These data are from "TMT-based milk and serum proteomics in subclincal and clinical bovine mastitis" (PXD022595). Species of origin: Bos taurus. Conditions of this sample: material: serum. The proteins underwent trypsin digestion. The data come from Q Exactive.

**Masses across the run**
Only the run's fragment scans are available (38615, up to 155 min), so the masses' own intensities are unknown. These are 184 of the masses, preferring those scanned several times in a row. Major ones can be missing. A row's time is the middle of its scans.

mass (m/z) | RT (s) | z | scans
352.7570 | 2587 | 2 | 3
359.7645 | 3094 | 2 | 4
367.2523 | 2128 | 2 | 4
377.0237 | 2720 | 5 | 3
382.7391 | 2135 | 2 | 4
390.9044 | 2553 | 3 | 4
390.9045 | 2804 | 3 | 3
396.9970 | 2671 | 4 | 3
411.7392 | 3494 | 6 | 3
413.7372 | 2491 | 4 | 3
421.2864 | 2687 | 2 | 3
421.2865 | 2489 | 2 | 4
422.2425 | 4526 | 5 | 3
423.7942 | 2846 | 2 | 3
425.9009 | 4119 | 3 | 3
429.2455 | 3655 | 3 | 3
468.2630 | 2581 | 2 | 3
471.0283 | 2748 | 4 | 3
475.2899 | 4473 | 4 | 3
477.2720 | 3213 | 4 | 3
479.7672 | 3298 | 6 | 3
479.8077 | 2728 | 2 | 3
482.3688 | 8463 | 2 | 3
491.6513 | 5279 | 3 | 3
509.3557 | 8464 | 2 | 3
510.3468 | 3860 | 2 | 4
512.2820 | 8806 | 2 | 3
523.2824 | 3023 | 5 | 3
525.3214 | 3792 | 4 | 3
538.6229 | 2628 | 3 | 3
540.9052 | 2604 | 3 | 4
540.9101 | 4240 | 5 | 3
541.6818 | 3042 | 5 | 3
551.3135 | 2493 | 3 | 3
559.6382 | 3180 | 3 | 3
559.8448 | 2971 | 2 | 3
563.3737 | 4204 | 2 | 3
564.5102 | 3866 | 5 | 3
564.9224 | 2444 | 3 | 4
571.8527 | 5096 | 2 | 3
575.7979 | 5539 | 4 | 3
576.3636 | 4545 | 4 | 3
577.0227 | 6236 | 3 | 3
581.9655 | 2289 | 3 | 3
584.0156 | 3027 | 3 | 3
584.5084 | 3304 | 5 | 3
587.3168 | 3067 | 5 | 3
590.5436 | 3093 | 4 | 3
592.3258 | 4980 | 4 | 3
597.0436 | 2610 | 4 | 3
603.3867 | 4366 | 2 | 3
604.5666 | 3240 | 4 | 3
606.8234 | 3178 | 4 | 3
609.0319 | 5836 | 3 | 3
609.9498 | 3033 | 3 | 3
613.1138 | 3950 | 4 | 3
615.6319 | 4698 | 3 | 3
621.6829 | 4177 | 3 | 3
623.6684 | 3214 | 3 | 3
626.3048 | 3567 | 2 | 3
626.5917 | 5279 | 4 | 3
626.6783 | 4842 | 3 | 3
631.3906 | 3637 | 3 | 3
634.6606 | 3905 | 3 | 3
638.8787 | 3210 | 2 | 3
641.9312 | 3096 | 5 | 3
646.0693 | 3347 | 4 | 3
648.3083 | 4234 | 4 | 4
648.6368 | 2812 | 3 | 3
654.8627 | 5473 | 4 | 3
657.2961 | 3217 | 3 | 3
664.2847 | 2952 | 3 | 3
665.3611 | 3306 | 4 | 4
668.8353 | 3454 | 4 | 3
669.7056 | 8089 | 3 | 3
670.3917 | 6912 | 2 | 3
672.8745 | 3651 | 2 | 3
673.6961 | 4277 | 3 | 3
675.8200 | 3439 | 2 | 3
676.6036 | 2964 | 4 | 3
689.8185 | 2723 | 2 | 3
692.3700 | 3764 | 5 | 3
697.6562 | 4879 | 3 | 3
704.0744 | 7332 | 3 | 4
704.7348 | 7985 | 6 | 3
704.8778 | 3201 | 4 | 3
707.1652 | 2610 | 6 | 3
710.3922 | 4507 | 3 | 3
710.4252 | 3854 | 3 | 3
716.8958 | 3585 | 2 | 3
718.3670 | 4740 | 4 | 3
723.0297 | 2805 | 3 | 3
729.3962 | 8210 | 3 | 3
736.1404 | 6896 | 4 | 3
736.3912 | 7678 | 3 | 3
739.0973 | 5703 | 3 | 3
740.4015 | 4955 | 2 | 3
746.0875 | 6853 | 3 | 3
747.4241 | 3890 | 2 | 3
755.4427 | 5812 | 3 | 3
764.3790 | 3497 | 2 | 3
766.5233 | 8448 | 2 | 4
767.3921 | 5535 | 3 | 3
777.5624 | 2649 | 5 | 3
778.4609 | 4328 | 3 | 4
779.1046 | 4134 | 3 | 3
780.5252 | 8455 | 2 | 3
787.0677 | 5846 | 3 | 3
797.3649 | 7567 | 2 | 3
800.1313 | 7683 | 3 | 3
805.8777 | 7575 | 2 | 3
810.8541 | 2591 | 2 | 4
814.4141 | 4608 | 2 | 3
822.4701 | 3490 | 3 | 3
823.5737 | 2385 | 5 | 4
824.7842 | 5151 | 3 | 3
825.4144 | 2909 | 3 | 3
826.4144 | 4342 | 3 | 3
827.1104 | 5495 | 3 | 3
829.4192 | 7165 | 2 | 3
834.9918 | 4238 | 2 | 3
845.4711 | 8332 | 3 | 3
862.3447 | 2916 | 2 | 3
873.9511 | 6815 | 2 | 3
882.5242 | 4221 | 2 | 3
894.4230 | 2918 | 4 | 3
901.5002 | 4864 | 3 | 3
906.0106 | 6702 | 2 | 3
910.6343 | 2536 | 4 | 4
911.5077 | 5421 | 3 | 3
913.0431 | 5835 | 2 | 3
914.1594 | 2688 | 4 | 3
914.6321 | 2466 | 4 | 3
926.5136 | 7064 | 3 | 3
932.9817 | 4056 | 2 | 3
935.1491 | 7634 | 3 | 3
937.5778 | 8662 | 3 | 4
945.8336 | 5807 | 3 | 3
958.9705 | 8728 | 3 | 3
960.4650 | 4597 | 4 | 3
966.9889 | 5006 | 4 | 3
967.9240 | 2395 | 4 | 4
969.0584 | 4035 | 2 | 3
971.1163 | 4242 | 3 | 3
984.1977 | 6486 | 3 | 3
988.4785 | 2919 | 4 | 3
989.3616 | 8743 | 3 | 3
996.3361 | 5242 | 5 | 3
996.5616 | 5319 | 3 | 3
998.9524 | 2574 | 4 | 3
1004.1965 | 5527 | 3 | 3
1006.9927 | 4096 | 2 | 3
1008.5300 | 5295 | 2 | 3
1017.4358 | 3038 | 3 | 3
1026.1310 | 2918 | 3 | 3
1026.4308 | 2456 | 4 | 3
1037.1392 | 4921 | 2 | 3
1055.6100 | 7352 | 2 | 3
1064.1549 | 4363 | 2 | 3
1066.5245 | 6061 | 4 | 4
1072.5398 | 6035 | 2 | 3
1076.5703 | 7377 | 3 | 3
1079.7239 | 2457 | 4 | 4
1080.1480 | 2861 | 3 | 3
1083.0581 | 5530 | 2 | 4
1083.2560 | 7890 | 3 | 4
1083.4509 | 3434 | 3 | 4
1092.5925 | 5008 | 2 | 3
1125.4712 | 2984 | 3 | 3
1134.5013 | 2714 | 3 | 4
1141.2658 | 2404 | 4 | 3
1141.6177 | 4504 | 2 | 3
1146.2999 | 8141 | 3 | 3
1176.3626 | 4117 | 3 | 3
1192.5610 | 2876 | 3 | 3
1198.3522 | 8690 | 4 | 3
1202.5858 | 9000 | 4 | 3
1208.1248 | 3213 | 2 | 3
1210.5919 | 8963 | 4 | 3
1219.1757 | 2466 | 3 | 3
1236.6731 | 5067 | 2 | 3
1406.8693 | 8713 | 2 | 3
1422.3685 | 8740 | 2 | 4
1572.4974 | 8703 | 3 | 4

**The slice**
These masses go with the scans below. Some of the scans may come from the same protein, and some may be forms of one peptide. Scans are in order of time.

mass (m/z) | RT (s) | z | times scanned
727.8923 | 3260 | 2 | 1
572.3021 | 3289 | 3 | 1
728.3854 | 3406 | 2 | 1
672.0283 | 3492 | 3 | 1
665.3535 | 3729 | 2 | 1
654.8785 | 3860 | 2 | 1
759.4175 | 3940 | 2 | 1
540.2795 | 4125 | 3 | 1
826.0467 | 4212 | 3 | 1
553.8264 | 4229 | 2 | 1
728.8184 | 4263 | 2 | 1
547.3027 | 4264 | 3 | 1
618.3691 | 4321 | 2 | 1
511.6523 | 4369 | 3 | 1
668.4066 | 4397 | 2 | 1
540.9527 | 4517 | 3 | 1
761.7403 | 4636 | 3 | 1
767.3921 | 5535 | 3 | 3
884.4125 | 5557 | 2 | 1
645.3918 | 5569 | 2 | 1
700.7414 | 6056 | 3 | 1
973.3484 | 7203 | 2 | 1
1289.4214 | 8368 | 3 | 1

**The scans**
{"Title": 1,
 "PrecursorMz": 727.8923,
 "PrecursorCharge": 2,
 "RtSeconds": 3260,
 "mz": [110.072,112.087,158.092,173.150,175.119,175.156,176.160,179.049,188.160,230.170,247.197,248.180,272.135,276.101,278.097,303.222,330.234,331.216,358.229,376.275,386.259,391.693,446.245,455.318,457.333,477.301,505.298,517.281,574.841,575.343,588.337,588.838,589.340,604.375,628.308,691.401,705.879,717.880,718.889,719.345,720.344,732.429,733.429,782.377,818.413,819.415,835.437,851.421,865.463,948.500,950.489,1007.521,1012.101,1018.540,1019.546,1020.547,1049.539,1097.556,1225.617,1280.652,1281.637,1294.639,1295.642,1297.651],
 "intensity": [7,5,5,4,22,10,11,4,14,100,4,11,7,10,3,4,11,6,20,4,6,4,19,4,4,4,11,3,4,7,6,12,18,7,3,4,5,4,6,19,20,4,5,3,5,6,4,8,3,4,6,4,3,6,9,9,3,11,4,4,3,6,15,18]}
Sequences that fit:
- (+229.16)-QFVSSSTTVNR (secure)
From: Fibrinogen alpha chain (FGA, P02672)
Marked peaks:
230.170: cleaved tag
175.119: y1
358.229: b1
1097.556: y10
505.298: b2
330.234: a1
851.421: y8
272.135: y2-NH3
950.489: y9
718.889: p-H2O(2+)
112.087: imm(R-NH3)
158.092: y1-NH3
477.301: a2
948.500: b7-H2O
691.401: b4
865.463: b6
1049.539: b8-H2O

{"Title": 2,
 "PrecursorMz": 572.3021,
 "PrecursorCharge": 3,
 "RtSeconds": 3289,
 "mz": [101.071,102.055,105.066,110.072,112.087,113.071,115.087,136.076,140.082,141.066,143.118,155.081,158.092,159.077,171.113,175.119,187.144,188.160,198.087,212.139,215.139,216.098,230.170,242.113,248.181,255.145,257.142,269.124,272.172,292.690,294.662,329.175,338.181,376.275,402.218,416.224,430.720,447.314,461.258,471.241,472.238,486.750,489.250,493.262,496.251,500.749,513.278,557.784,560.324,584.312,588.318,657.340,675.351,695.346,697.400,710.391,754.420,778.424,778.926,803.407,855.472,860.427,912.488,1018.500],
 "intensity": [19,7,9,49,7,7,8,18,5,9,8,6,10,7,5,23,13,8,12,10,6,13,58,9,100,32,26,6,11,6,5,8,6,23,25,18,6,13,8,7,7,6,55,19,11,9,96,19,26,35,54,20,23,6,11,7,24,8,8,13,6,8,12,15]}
Sequences that fit:
- (+229.16)-GDSVSQGTGLAPGSPR (secure)
From: Fibrinogen alpha chain (FGA, P02672)
Marked peaks:
513.278: y5
230.170: cleaved tag
489.250: b3
588.318: b4
584.312: y6
255.145: y2-NH3
257.142: y5(2+)
560.324: a4
402.218: b2
754.420: y8
675.351: b5
175.119: y1
657.340: y14(2+)
101.071: imm(Q)
416.224: y4
1018.500: b9
216.098: int(SQ)
803.407: b6
198.087: int(SQ-H2O)
912.488: y10
496.251: y5-NH3
272.172: y2
697.400: y7
158.092: y1-NH3
242.113: int(PGS)
141.066: int(GT-H2O)
143.118: int(GL-CO)
461.258: a3
860.427: b7
159.077: int(GT)
471.241: b3-H2O
112.087: imm(R-NH3)
855.472: y9
155.081: int(PG)
171.113: int(GL)

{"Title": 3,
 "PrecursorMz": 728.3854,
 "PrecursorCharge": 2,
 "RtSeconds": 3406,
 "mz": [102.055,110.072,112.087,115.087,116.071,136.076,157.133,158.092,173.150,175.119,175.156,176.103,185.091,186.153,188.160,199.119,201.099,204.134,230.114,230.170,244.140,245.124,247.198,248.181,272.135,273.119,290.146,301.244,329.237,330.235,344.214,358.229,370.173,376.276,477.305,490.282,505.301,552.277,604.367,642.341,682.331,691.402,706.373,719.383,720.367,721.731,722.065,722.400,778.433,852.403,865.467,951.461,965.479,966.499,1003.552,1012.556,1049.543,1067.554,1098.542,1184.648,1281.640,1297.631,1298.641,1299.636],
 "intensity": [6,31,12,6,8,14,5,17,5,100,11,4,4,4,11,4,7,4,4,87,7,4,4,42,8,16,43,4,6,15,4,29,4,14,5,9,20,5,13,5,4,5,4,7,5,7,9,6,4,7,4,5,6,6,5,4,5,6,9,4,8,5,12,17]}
Relative to scan 1, this peptide measures about 0.99 Da heavier. Shared peaks include that scan's b1, b2, b4, b6 and y1. Moved by the same mass: scan 1's y8 to 852.403, y9 to 951.461, y10 to 1098.542.
Sequences that fit:
- (+229.16)-QFVSSSTTVN(+0.98)R (secure)
From: Fibrinogen alpha chain (FGA, P02672)
Marked peaks:
175.119: y1
230.170: cleaved tag
290.146: y2
358.229: b1
505.301: b2
158.092: y1-NH3
273.119: y2-NH3
330.235: a1
604.367: b3
112.087: imm(R-NH3)
1098.542: y10
272.135: y2-H2O
1281.640: b10
719.383: p-H2O(2+)
852.403: y8
1067.554: b8
966.499: b7
691.402: b4
477.305: a2
1049.543: b8-H2O
951.461: y9
778.433: b5
865.467: b6

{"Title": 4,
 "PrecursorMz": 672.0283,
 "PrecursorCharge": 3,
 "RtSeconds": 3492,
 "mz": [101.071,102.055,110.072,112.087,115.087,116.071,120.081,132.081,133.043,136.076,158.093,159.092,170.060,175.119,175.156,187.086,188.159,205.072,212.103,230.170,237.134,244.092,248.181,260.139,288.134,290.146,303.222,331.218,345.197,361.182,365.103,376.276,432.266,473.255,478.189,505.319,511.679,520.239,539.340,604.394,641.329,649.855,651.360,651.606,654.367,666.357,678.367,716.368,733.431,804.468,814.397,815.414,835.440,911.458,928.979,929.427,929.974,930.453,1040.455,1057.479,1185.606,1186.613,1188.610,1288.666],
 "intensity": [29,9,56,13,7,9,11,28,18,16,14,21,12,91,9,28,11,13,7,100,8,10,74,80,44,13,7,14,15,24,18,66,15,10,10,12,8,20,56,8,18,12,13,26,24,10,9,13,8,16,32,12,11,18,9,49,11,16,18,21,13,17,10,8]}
Sequences that fit:
- (+229.16)-DQPRPAFSAVGPNSVSR (probable)
From: Complement C1q subcomponent subunit A (C1QA, Q5E9E3)
Marked peaks:
230.170: cleaved tag
175.119: y1
101.071: imm(Q)
345.197: b1
158.093: y1-NH3
112.087: imm(R-NH3)
716.368: y7
649.855: b10(2+)
120.081: imm(F)
835.440: y16(2+)
473.255: b2
666.357: p-NH3(3+)
678.367: b11(2+)
1288.666: y13

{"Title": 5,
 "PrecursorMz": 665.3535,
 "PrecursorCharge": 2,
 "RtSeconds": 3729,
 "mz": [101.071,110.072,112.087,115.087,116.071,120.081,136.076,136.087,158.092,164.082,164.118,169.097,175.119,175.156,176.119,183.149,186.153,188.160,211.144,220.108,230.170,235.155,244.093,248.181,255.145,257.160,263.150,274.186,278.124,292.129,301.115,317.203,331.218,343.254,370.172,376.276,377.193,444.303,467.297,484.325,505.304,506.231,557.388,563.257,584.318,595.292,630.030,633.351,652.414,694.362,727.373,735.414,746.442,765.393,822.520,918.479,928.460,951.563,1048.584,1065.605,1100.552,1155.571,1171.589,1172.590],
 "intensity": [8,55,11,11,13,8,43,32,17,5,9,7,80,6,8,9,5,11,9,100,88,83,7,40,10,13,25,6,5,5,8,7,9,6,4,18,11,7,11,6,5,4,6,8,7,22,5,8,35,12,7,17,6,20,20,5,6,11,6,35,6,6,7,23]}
Sequences that fit:
- (+229.16)-SYDVAYQVR (secure)
From: Alpha-amylase (AMY2A, Q3MHH8)
Marked peaks:
230.170: cleaved tag
175.119: y1
136.076: imm(Y)
595.292: b3
765.393: b5
158.092: y1-NH3
735.414: y6
257.160: y2-NH3
694.362: b4
112.087: imm(R-NH3)
101.071: imm(Q)
317.203: b1
928.460: b6
274.186: y2

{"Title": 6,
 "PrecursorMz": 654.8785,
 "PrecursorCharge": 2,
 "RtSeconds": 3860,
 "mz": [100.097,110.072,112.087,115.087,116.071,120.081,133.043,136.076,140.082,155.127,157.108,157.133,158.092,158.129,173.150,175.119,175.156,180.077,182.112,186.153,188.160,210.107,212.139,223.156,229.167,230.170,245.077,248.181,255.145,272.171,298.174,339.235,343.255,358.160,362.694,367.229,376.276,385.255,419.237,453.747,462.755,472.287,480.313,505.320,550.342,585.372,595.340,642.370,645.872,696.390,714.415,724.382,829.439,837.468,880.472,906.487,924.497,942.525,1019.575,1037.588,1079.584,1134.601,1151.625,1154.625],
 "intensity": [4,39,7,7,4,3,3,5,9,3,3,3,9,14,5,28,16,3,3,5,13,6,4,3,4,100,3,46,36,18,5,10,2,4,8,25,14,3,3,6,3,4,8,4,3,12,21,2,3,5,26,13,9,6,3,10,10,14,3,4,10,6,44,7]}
Sequences that fit:
- (+229.16)-HIDELSLPR (secure)
From: Endopin 2C (Q32T06)
Marked peaks:
230.170: cleaved tag
110.072: imm(H)
255.145: y2-NH3
175.119: y1
714.415: y6
367.229: b1
595.340: b3
272.171: y2
942.525: y8
724.382: b4
585.372: y5
339.235: a1
924.497: b6
906.487: b6-H2O
829.439: y7
158.092: y1-NH3
362.694: b4(2+)
480.313: b2
112.087: imm(R-NH3)
453.747: b6-H2O(2+)
837.468: b5
298.174: int(SLP)
696.390: a4
1037.588: b7
358.160: int(IDE)
472.287: y4
645.872: p-H2O(2+)
385.255: y3
419.237: b5(2+)
245.077: int(DE)
1019.575: b7-H2O
462.755: b6(2+)
157.108: y1-H2O

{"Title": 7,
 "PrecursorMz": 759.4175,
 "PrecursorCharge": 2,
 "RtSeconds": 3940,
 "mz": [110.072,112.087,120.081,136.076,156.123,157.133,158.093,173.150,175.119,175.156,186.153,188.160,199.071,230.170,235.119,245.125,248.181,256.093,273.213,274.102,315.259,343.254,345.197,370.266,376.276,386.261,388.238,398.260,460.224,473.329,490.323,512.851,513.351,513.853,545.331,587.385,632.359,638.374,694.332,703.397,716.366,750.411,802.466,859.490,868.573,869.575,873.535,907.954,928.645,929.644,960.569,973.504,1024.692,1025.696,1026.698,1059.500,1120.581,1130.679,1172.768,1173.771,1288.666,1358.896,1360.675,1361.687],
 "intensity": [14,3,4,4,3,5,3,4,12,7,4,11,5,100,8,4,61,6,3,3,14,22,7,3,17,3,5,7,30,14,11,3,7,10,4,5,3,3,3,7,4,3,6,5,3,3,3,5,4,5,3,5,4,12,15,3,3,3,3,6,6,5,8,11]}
Sequences that fit:
- (+229.16)-PAFSAVGPNSVSR (probable)
From: Complement C1q subcomponent subunit A (C1QA, Q5E9E3)
Marked peaks:
230.170: cleaved tag
175.119: y1
398.260: b2
703.397: b5
802.466: b6
973.504: y10
859.490: b7
716.366: y7
120.081: imm(F)
545.331: b3
245.125: y2-NH3
632.359: b4
370.266: a2
1120.581: y11
158.093: y1-NH3
112.087: imm(R-NH3)
750.411: p-H2O(2+)

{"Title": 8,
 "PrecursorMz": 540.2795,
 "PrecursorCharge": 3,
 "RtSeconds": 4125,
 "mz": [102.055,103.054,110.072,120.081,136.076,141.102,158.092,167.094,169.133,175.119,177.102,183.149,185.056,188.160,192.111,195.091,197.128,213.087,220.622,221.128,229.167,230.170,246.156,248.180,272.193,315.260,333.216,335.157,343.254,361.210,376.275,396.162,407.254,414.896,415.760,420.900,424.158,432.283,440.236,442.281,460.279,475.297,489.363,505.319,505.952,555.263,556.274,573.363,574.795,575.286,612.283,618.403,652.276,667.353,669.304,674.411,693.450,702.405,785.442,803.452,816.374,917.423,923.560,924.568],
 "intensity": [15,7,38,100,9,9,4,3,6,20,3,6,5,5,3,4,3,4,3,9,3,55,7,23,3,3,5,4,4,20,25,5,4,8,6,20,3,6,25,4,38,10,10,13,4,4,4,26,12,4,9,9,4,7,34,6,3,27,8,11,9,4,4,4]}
Sequences that fit:
- (+229.16)-MVLETFGGDGHAR (secure)
From: Fibrinogen alpha chain (FGA, P02672)
Marked peaks:
120.081: imm(F)
230.170: cleaved tag
460.279: b2
110.072: imm(H)
669.304: y7
702.405: b4
573.363: b3
440.236: y4
175.119: y1
361.210: b1
102.055: imm(E)
803.452: b5
816.374: y8
612.283: y6
785.442: b5-H2O
246.156: y2
432.283: a2
674.411: a4
333.216: a1
158.092: y1-NH3
335.157: y7(2+)
652.276: y7-NH3
555.263: y5
917.423: y9
192.111: y3(2+)
220.622: y4(2+)

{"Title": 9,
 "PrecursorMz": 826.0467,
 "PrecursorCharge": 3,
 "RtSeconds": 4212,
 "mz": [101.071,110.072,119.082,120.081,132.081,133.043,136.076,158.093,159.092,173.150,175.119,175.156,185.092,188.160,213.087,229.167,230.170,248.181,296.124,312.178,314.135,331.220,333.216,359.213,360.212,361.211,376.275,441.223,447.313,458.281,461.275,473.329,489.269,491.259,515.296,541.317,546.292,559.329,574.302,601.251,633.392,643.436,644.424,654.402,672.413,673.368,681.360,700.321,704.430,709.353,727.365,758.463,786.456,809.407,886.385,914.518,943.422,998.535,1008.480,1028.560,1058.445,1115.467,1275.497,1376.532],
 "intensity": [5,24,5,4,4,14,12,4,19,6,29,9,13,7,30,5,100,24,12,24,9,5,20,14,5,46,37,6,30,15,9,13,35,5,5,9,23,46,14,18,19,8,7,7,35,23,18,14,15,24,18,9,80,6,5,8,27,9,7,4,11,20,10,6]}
Sequences that fit:
- (+229.16)-EVTINPDTTC(+57.02)GN(+0.98)GWVC(+57.02)EHR at M+1 (probable)
From: Alpha-amylase (AMY2A, Q3MHH8)
Marked peaks:
230.170: cleaved tag
786.456: b5
559.329: b3
672.413: b4
175.119: y1
943.422: y7
312.178: y2
110.072: imm(H)
1115.467: y9
159.092: imm(W)
601.251: y4
458.281: b2
700.321: y5
133.043: imm(C(cam))
359.213: b1
296.124: int(PDT-H2O)
1058.445: y8
1275.497: y10
758.463: a5
998.535: b7
314.135: int(PDT)
541.317: b3-H2O
654.402: b4-H2O
441.223: y3
331.220: a1
158.093: y1-NH3

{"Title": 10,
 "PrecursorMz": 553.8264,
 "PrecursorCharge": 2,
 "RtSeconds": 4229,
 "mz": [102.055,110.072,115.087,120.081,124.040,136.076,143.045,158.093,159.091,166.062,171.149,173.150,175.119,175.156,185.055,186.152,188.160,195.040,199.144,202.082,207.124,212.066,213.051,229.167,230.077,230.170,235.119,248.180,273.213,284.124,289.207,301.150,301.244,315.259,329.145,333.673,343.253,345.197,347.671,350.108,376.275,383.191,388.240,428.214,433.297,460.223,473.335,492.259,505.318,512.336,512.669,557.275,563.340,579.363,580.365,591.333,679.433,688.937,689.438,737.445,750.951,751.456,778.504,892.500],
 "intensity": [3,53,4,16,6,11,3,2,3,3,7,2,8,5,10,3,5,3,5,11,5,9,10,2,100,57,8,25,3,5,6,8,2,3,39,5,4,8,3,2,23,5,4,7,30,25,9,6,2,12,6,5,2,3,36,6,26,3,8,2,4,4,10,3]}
Sequences that fit:
- DNVVVFGK(+229.16) (secure)
From: Complement C1q subcomponent subunit A (C1QA, Q5E9E3)
Marked peaks:
230.077: b2
230.170: cleaved tag
329.145: b3
580.365: y3
433.297: y2
679.433: y4
376.275: y1
120.081: imm(F)
202.082: a2
213.051: b2-NH3
778.504: y5
212.066: b2-H2O
301.150: a3
428.214: b4
171.149: int(VV-CO)
199.144: int(VV)
563.340: y3-NH3

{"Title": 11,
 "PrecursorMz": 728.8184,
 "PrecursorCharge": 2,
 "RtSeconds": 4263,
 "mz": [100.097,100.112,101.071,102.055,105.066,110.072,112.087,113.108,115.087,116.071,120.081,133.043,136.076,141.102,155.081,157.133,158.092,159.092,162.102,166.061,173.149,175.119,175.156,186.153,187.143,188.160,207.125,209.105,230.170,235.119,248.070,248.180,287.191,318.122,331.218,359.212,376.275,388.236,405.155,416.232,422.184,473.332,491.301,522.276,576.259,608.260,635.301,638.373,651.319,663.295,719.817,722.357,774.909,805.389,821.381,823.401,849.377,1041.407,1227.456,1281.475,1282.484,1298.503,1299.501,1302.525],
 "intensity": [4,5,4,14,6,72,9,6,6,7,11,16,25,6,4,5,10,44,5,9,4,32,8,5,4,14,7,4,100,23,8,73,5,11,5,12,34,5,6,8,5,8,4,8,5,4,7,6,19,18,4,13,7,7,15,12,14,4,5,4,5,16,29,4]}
Sequences that fit:
- (+229.16)-GEC(+57.02)SWWSC(+57.02)R (secure)
From: Hepatitis A virus cellular receptor 1 (MGC137099, Q2KII3)
Marked peaks:
230.170: cleaved tag
159.092: imm(W)
175.119: y1
663.295: b4
133.043: imm(C(cam))
821.381: a5
849.377: b5
102.055: imm(E)
318.122: y2-NH3
158.092: y1-NH3
112.087: imm(R-NH3)
416.232: b2
635.301: a4
405.155: y3-NH3
422.184: y3
576.259: b3
388.236: a2
287.191: b1
1041.407: y7
608.260: y4
719.817: p-H2O(2+)

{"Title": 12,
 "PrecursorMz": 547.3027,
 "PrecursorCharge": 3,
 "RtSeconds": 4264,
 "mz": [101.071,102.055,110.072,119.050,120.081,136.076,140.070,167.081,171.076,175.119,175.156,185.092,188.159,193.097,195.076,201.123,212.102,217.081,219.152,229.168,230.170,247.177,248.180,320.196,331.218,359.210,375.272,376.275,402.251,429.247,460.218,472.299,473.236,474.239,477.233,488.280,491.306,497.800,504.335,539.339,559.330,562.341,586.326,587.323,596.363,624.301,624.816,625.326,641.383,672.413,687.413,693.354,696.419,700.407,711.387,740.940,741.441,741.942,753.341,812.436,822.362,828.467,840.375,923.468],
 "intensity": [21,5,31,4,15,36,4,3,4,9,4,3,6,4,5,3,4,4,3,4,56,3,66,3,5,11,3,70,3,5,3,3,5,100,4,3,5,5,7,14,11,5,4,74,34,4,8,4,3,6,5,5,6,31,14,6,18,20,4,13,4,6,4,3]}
Sequences that fit:
- (+229.16)-EDIIQTDGYK(+229.16) (secure)
From: Hepatitis A virus cellular receptor 1 (MGC137099, Q2KII3)
Marked peaks:
474.239: b2
587.323: b3
376.275: y1
230.170: cleaved tag
136.076: imm(Y)
596.363: y3
700.407: b4
101.071: imm(Q)
711.387: y4
539.339: y2
812.436: y5
559.330: a3
359.210: b1
828.467: b5
672.413: a4
331.218: a1
102.055: imm(E)
217.081: int(TD)
923.468: y6-NH3

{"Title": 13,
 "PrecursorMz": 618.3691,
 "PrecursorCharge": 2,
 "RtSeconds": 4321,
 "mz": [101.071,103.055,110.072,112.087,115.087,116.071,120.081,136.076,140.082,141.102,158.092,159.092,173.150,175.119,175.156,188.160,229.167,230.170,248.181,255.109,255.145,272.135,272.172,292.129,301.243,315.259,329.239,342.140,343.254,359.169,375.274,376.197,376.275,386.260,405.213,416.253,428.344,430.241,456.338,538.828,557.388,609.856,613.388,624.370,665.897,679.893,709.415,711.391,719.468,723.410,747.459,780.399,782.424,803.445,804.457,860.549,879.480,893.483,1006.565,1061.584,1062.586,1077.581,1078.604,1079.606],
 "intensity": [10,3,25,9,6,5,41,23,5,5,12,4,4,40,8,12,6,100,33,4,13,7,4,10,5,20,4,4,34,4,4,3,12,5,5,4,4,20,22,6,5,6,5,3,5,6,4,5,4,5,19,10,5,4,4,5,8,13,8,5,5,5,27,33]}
Sequences that fit:
- (+229.16)-LIYQISNR (probable)
From: Ig-like domain-containing protein (A0A3Q1NKQ0)
Marked peaks:
230.170: cleaved tag
175.119: y1
343.254: b1
136.076: imm(Y)
456.338: b2
315.259: a1
747.459: b4
893.483: y7
158.092: y1-NH3
780.399: y6
101.071: imm(Q)
112.087: imm(R-NH3)
272.135: y2-NH3
609.856: p-NH3(2+)
860.549: b5
405.213: int(IYQ)
359.169: y3-NH3
428.344: a2
719.468: a4
376.197: y3

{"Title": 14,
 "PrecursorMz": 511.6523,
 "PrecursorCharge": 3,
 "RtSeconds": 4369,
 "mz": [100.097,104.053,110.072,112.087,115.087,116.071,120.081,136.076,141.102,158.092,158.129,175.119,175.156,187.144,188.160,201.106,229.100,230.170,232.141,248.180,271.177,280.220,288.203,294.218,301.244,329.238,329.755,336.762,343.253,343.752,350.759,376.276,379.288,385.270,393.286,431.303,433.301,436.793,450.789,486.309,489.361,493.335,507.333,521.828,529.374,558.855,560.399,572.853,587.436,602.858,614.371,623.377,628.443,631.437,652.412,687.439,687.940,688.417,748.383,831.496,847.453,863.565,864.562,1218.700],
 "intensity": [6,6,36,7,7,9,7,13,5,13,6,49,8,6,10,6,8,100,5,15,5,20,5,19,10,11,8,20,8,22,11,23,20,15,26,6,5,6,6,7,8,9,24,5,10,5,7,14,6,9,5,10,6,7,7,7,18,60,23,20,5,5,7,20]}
Sequences that fit:
- (+229.16)-VK(+229.16)VPMMTLR (secure)
From: Endopin 2C (Q32T06)
Marked peaks:
230.170: cleaved tag
175.119: y1
393.286: b3(2+)
507.333: b5(2+)
748.383: y6
343.752: b2(2+)
572.853: b6(2+)
158.092: y1-NH3
329.238: b1
301.244: a1
623.377: b7(2+)
602.858: y8(2+)
112.087: imm(R-NH3)
104.053: imm(M)
614.371: b7-H2O(2+)
271.177: y2-NH3
288.203: y2
847.453: y7
433.301: b4-NH3(2+)

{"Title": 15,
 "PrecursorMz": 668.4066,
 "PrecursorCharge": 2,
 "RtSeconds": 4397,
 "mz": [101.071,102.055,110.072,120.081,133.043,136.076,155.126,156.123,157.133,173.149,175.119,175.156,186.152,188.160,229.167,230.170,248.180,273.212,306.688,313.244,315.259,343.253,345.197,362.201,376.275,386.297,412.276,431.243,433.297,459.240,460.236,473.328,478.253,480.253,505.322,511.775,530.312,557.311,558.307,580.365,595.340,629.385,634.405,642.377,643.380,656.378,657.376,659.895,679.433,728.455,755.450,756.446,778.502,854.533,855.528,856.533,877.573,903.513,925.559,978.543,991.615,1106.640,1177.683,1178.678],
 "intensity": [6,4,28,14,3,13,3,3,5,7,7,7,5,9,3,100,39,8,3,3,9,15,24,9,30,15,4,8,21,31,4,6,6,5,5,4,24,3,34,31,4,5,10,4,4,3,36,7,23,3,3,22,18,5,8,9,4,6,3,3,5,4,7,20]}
Relative to scan 10, this peptide measures about 229.16 Da heavier. Shared peaks include scan 10's y1, y2, y3, y4 and y5. Shifted by that mass: that scan's b2 to 459.240, b3 to 558.307, b4 to 657.376.
Sequences that fit:
- (+229.16)-DNVVVFGK(+229.16) (secure)
From: Complement C1q subcomponent subunit A (C1QA, Q5E9E3)
Marked peaks:
230.170: cleaved tag
657.376: b4
558.307: b3
459.240: b2
580.365: y3
376.275: y1
530.312: a3
345.197: b1
679.433: y4
756.446: b5
433.297: y2
778.502: y5
120.081: imm(F)
431.243: a2
659.895: p-NH3(2+)
903.513: b6
629.385: a4
991.615: y7
877.573: y6
728.455: a5

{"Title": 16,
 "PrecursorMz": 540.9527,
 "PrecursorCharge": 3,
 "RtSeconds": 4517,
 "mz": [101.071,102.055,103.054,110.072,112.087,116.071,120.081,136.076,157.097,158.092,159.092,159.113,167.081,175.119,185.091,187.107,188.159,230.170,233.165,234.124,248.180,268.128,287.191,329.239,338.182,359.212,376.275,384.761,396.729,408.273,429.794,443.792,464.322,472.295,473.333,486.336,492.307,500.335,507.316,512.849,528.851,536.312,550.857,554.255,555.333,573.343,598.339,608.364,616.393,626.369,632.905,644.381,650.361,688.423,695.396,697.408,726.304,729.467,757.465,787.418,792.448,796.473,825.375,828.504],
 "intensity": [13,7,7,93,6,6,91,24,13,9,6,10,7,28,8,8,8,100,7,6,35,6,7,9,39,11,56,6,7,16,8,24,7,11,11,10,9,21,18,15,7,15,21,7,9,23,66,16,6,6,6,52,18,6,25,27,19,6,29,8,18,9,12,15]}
Sequences that fit:
- (+229.16)-GPVDVVVGDTDYR (secure)
From: Complement component C8 gamma chain (C8G, A0A3Q1MRQ2)
Marked peaks:
230.170: cleaved tag
598.339: b4
338.182: y2
175.119: y1
697.408: b5
136.076: imm(Y)
726.304: y6
825.375: y7
796.473: b6
158.092: y1-NH3
554.255: y4
287.191: b1
112.087: imm(R-NH3)

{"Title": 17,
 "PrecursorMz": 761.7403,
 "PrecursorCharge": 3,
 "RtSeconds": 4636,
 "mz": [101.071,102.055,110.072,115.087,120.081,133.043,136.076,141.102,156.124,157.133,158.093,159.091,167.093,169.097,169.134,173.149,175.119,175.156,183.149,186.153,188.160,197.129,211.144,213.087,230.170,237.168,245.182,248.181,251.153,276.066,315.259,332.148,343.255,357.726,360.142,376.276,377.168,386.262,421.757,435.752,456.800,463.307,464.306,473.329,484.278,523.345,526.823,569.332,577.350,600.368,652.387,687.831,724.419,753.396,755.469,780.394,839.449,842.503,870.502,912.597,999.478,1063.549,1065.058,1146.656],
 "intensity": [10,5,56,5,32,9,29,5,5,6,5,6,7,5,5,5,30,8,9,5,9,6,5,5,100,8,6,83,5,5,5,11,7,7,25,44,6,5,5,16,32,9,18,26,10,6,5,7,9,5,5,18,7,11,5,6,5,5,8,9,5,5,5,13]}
Sequences that fit:
- (+229.16)-RDQIQPLGFC(+57.02)DFNSK(+229.16) (secure)
From: Complement C1q subcomponent subunit A (C1QA, Q5E9E3)
Marked peaks:
230.170: cleaved tag
376.276: y1
120.081: imm(F)
435.752: b5(2+)
484.278: b6(2+)
101.071: imm(Q)
577.350: y3
463.307: y2
133.043: imm(C(cam))
870.502: b5
724.419: y4
569.332: b8(2+)
780.394: b11(2+)
839.449: y5
251.153: b2(2+)
999.478: y6
842.503: a5

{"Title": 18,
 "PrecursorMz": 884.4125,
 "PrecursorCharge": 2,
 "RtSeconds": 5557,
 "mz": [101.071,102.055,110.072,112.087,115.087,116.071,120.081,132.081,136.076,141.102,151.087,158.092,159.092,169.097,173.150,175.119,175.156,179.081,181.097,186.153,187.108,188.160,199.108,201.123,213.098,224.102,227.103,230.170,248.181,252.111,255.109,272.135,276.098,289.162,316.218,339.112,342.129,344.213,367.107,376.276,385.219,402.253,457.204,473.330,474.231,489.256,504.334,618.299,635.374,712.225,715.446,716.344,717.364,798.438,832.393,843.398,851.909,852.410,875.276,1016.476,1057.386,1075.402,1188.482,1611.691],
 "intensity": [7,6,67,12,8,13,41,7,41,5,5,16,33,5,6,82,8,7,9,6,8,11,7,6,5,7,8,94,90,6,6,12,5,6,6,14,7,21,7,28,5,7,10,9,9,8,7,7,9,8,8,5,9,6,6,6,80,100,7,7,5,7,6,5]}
Sequences that fit:
- (+229.16)-NWGEGWGFMPSDR (probable)
From: Alpha-amylase (AMY2A, Q3MHH8)
Marked peaks:
230.170: cleaved tag
175.119: y1
120.081: imm(F)
159.092: imm(W)
344.213: b1
158.092: y1-NH3
272.135: y2-H2O
112.087: imm(R-NH3)
457.204: y4-NH3
474.231: y4
1016.476: b7
316.218: a1
102.055: imm(E)

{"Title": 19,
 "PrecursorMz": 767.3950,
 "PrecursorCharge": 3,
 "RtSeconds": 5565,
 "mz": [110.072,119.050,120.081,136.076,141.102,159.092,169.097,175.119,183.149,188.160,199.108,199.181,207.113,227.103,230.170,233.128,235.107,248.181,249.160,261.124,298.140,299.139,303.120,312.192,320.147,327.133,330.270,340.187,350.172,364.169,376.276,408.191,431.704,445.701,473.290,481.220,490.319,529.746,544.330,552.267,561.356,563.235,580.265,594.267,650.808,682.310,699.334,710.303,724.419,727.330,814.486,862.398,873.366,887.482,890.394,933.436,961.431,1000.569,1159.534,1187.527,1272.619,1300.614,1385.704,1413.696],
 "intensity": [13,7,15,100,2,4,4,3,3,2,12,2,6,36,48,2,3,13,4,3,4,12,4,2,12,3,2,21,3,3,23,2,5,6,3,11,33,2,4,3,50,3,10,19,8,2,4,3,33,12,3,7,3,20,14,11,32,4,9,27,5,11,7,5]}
Sequences that fit: unidentified

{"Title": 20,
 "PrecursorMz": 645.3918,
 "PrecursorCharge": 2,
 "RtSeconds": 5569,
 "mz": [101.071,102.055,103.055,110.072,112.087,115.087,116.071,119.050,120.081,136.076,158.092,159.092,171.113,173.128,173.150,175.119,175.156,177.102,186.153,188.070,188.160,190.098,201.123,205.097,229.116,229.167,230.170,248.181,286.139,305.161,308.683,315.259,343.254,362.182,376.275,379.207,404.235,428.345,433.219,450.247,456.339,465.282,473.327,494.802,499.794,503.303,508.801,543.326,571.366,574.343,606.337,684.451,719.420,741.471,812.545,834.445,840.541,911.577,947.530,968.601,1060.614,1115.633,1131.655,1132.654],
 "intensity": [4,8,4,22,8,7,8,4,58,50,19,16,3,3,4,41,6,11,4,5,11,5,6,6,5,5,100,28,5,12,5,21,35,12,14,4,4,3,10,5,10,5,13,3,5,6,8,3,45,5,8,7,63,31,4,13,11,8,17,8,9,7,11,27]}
Sequences that fit:
- (+229.16)-LIDIGVAGFR (secure)
From: Alpha-amylase (AMY2A, Q3MHH8)
Marked peaks:
230.170: cleaved tag
719.420: y7
120.081: imm(F)
571.366: b3
175.119: y1
343.254: b1
741.471: b5
315.259: a1
158.092: y1-NH3
947.530: y9
834.445: y8
362.182: y3-NH3
305.161: y2-NH3
840.541: b6
177.102: int(GF-CO)
433.219: y4-NH3
456.339: b2
606.337: y6
112.087: imm(R-NH3)
968.601: b8
911.577: b7
684.451: b4
201.123: int(ID-CO)
205.097: int(GF)
286.139: int(DIG)
450.247: y4
229.116: int(ID)
812.545: a6
379.207: y3
428.345: a2
171.113: int(IG)

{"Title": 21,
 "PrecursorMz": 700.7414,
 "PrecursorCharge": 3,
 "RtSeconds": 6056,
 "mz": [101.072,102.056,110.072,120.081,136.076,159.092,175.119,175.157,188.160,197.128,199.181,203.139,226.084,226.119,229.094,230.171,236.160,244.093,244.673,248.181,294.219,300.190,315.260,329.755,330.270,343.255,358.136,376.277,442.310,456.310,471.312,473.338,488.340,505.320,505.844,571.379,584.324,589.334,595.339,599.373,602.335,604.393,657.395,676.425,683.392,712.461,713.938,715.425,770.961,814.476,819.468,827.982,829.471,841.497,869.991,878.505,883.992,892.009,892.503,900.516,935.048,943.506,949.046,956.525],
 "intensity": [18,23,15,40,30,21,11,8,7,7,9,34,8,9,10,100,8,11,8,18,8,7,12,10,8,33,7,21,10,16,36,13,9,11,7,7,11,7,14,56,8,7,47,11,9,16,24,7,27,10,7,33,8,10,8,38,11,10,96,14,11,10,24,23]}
Sequences that fit: unidentified

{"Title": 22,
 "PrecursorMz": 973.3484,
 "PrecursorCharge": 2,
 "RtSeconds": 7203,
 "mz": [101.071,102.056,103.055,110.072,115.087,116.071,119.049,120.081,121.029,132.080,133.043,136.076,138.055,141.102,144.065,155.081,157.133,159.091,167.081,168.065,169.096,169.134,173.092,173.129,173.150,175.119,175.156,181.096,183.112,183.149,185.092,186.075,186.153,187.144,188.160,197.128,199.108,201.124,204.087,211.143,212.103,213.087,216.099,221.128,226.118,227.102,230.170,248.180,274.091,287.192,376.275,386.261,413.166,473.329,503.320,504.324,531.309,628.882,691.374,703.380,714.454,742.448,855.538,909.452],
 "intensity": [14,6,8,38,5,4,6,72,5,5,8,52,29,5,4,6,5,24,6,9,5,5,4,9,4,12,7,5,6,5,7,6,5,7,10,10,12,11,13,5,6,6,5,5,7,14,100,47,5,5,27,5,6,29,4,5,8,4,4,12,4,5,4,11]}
Sequences that fit: no confident match

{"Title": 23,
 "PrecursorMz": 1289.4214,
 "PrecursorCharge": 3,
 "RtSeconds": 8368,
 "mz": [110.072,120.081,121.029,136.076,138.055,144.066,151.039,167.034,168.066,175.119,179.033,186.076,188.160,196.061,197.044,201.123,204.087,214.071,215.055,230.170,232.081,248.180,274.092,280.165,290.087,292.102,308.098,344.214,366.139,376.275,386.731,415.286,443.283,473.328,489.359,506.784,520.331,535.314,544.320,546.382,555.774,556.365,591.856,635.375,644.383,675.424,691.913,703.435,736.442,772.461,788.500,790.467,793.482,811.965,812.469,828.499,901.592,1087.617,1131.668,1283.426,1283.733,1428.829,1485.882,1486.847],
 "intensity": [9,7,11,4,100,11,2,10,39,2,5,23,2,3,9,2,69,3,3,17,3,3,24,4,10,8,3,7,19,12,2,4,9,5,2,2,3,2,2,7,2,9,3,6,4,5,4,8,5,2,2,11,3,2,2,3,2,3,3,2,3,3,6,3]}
Sequences that fit:
- (+229.16)-NVIFSPLSISIALAFLSLGAHGPTVTEILEGLK(+229.16) (secure)
From: Endopin 2C (Q32T06)
Marked peaks:
230.170: cleaved tag
376.275: y1
790.467: b5
556.365: b3
110.072: imm(H)
443.283: b2
703.435: b4
344.214: b1
120.081: imm(F)
546.382: y3
1485.882: y12
675.424: y4
415.286: a2
1283.733: p-NH3(3+)
1131.668: y8
489.359: y2
812.469: y13(2+)+i
788.500: y5
1283.426: p-H2O(3+)
811.965: y13(2+)
772.461: b5-H2O
901.592: y6

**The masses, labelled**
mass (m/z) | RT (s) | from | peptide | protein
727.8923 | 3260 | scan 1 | (+229.16)-QFVSSSTTVNR | FGA
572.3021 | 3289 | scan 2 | (+229.16)-GDSVSQGTGLAPGSPR | FGA
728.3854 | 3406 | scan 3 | (+229.16)-QFVSSSTTVN(+0.98)R | FGA
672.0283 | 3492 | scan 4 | (+229.16)-DQPRPAFSAVGPNSVSR | C1QA
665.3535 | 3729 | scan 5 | (+229.16)-SYDVAYQVR | AMY2A
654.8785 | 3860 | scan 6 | (+229.16)-HIDELSLPR | Endopin 2C (Q32T06)
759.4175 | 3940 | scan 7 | (+229.16)-PAFSAVGPNSVSR | C1QA
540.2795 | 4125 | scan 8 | (+229.16)-MVLETFGGDGHAR | FGA
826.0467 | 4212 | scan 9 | (+229.16)-EVTINPDTTC(+57.02)GN(+0.98)GWVC(+57.02)EHR at M+1 | AMY2A
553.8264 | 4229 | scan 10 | DNVVVFGK(+229.16) | C1QA
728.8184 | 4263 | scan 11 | (+229.16)-GEC(+57.02)SWWSC(+57.02)R | Hepatitis A virus cellular receptor 1 (Q2KII3)
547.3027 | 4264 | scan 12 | (+229.16)-EDIIQTDGYK(+229.16) | Hepatitis A virus cellular receptor 1 (Q2KII3)
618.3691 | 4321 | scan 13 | (+229.16)-LIYQISNR | Ig-like domain-containing protein (A0A3Q1NKQ0)
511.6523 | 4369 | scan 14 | (+229.16)-VK(+229.16)VPMMTLR | Endopin 2C (Q32T06)
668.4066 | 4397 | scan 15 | (+229.16)-DNVVVFGK(+229.16) | C1QA
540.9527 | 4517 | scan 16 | (+229.16)-GPVDVVVGDTDYR | C8G
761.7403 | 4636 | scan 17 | (+229.16)-RDQIQPLGFC(+57.02)DFNSK(+229.16) | C1QA
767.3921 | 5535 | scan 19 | unknown | -
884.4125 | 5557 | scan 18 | (+229.16)-NWGEGWGFMPSDR | AMY2A
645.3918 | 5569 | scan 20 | (+229.16)-LIDIGVAGFR | AMY2A
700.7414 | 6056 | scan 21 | unknown | -
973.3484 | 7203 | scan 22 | unknown | -
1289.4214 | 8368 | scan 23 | (+229.16)-NVIFSPLSISIALAFLSLGAHGPTVTEILEGLK(+229.16) | Endopin 2C (Q32T06)

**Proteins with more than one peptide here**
- Scans 1, 2, 3 and 8: 3 peptides of Fibrinogen alpha chain (FGA, P02672). These scans cover residues 262-290 and 550-560 of its 615 residues.
- Scans 4, 7, 10, 15 and 17: 4 peptides of Complement C1q subcomponent subunit A (C1QA, Q5E9E3). These scans cover residues 111-135 and 180-194 of its 244 residues.
- Scans 5, 9, 18 and 20: 4 peptides of Alpha-amylase (AMY2A, Q3MHH8). These scans cover residues 165-173, 201-210, 294-306 and 384-402 of its 511 residues.
- Scans 6, 14 and 23: 3 peptides of Endopin 2C (Q32T06). These scans cover residues 66-98, 233-241 and 300-308 of its 414 residues.
- Scans 11 and 12: 2 peptides of Hepatitis A virus cellular receptor 1 (MGC137099, Q2KII3). These scans cover residues 50-68 of its 131 residues.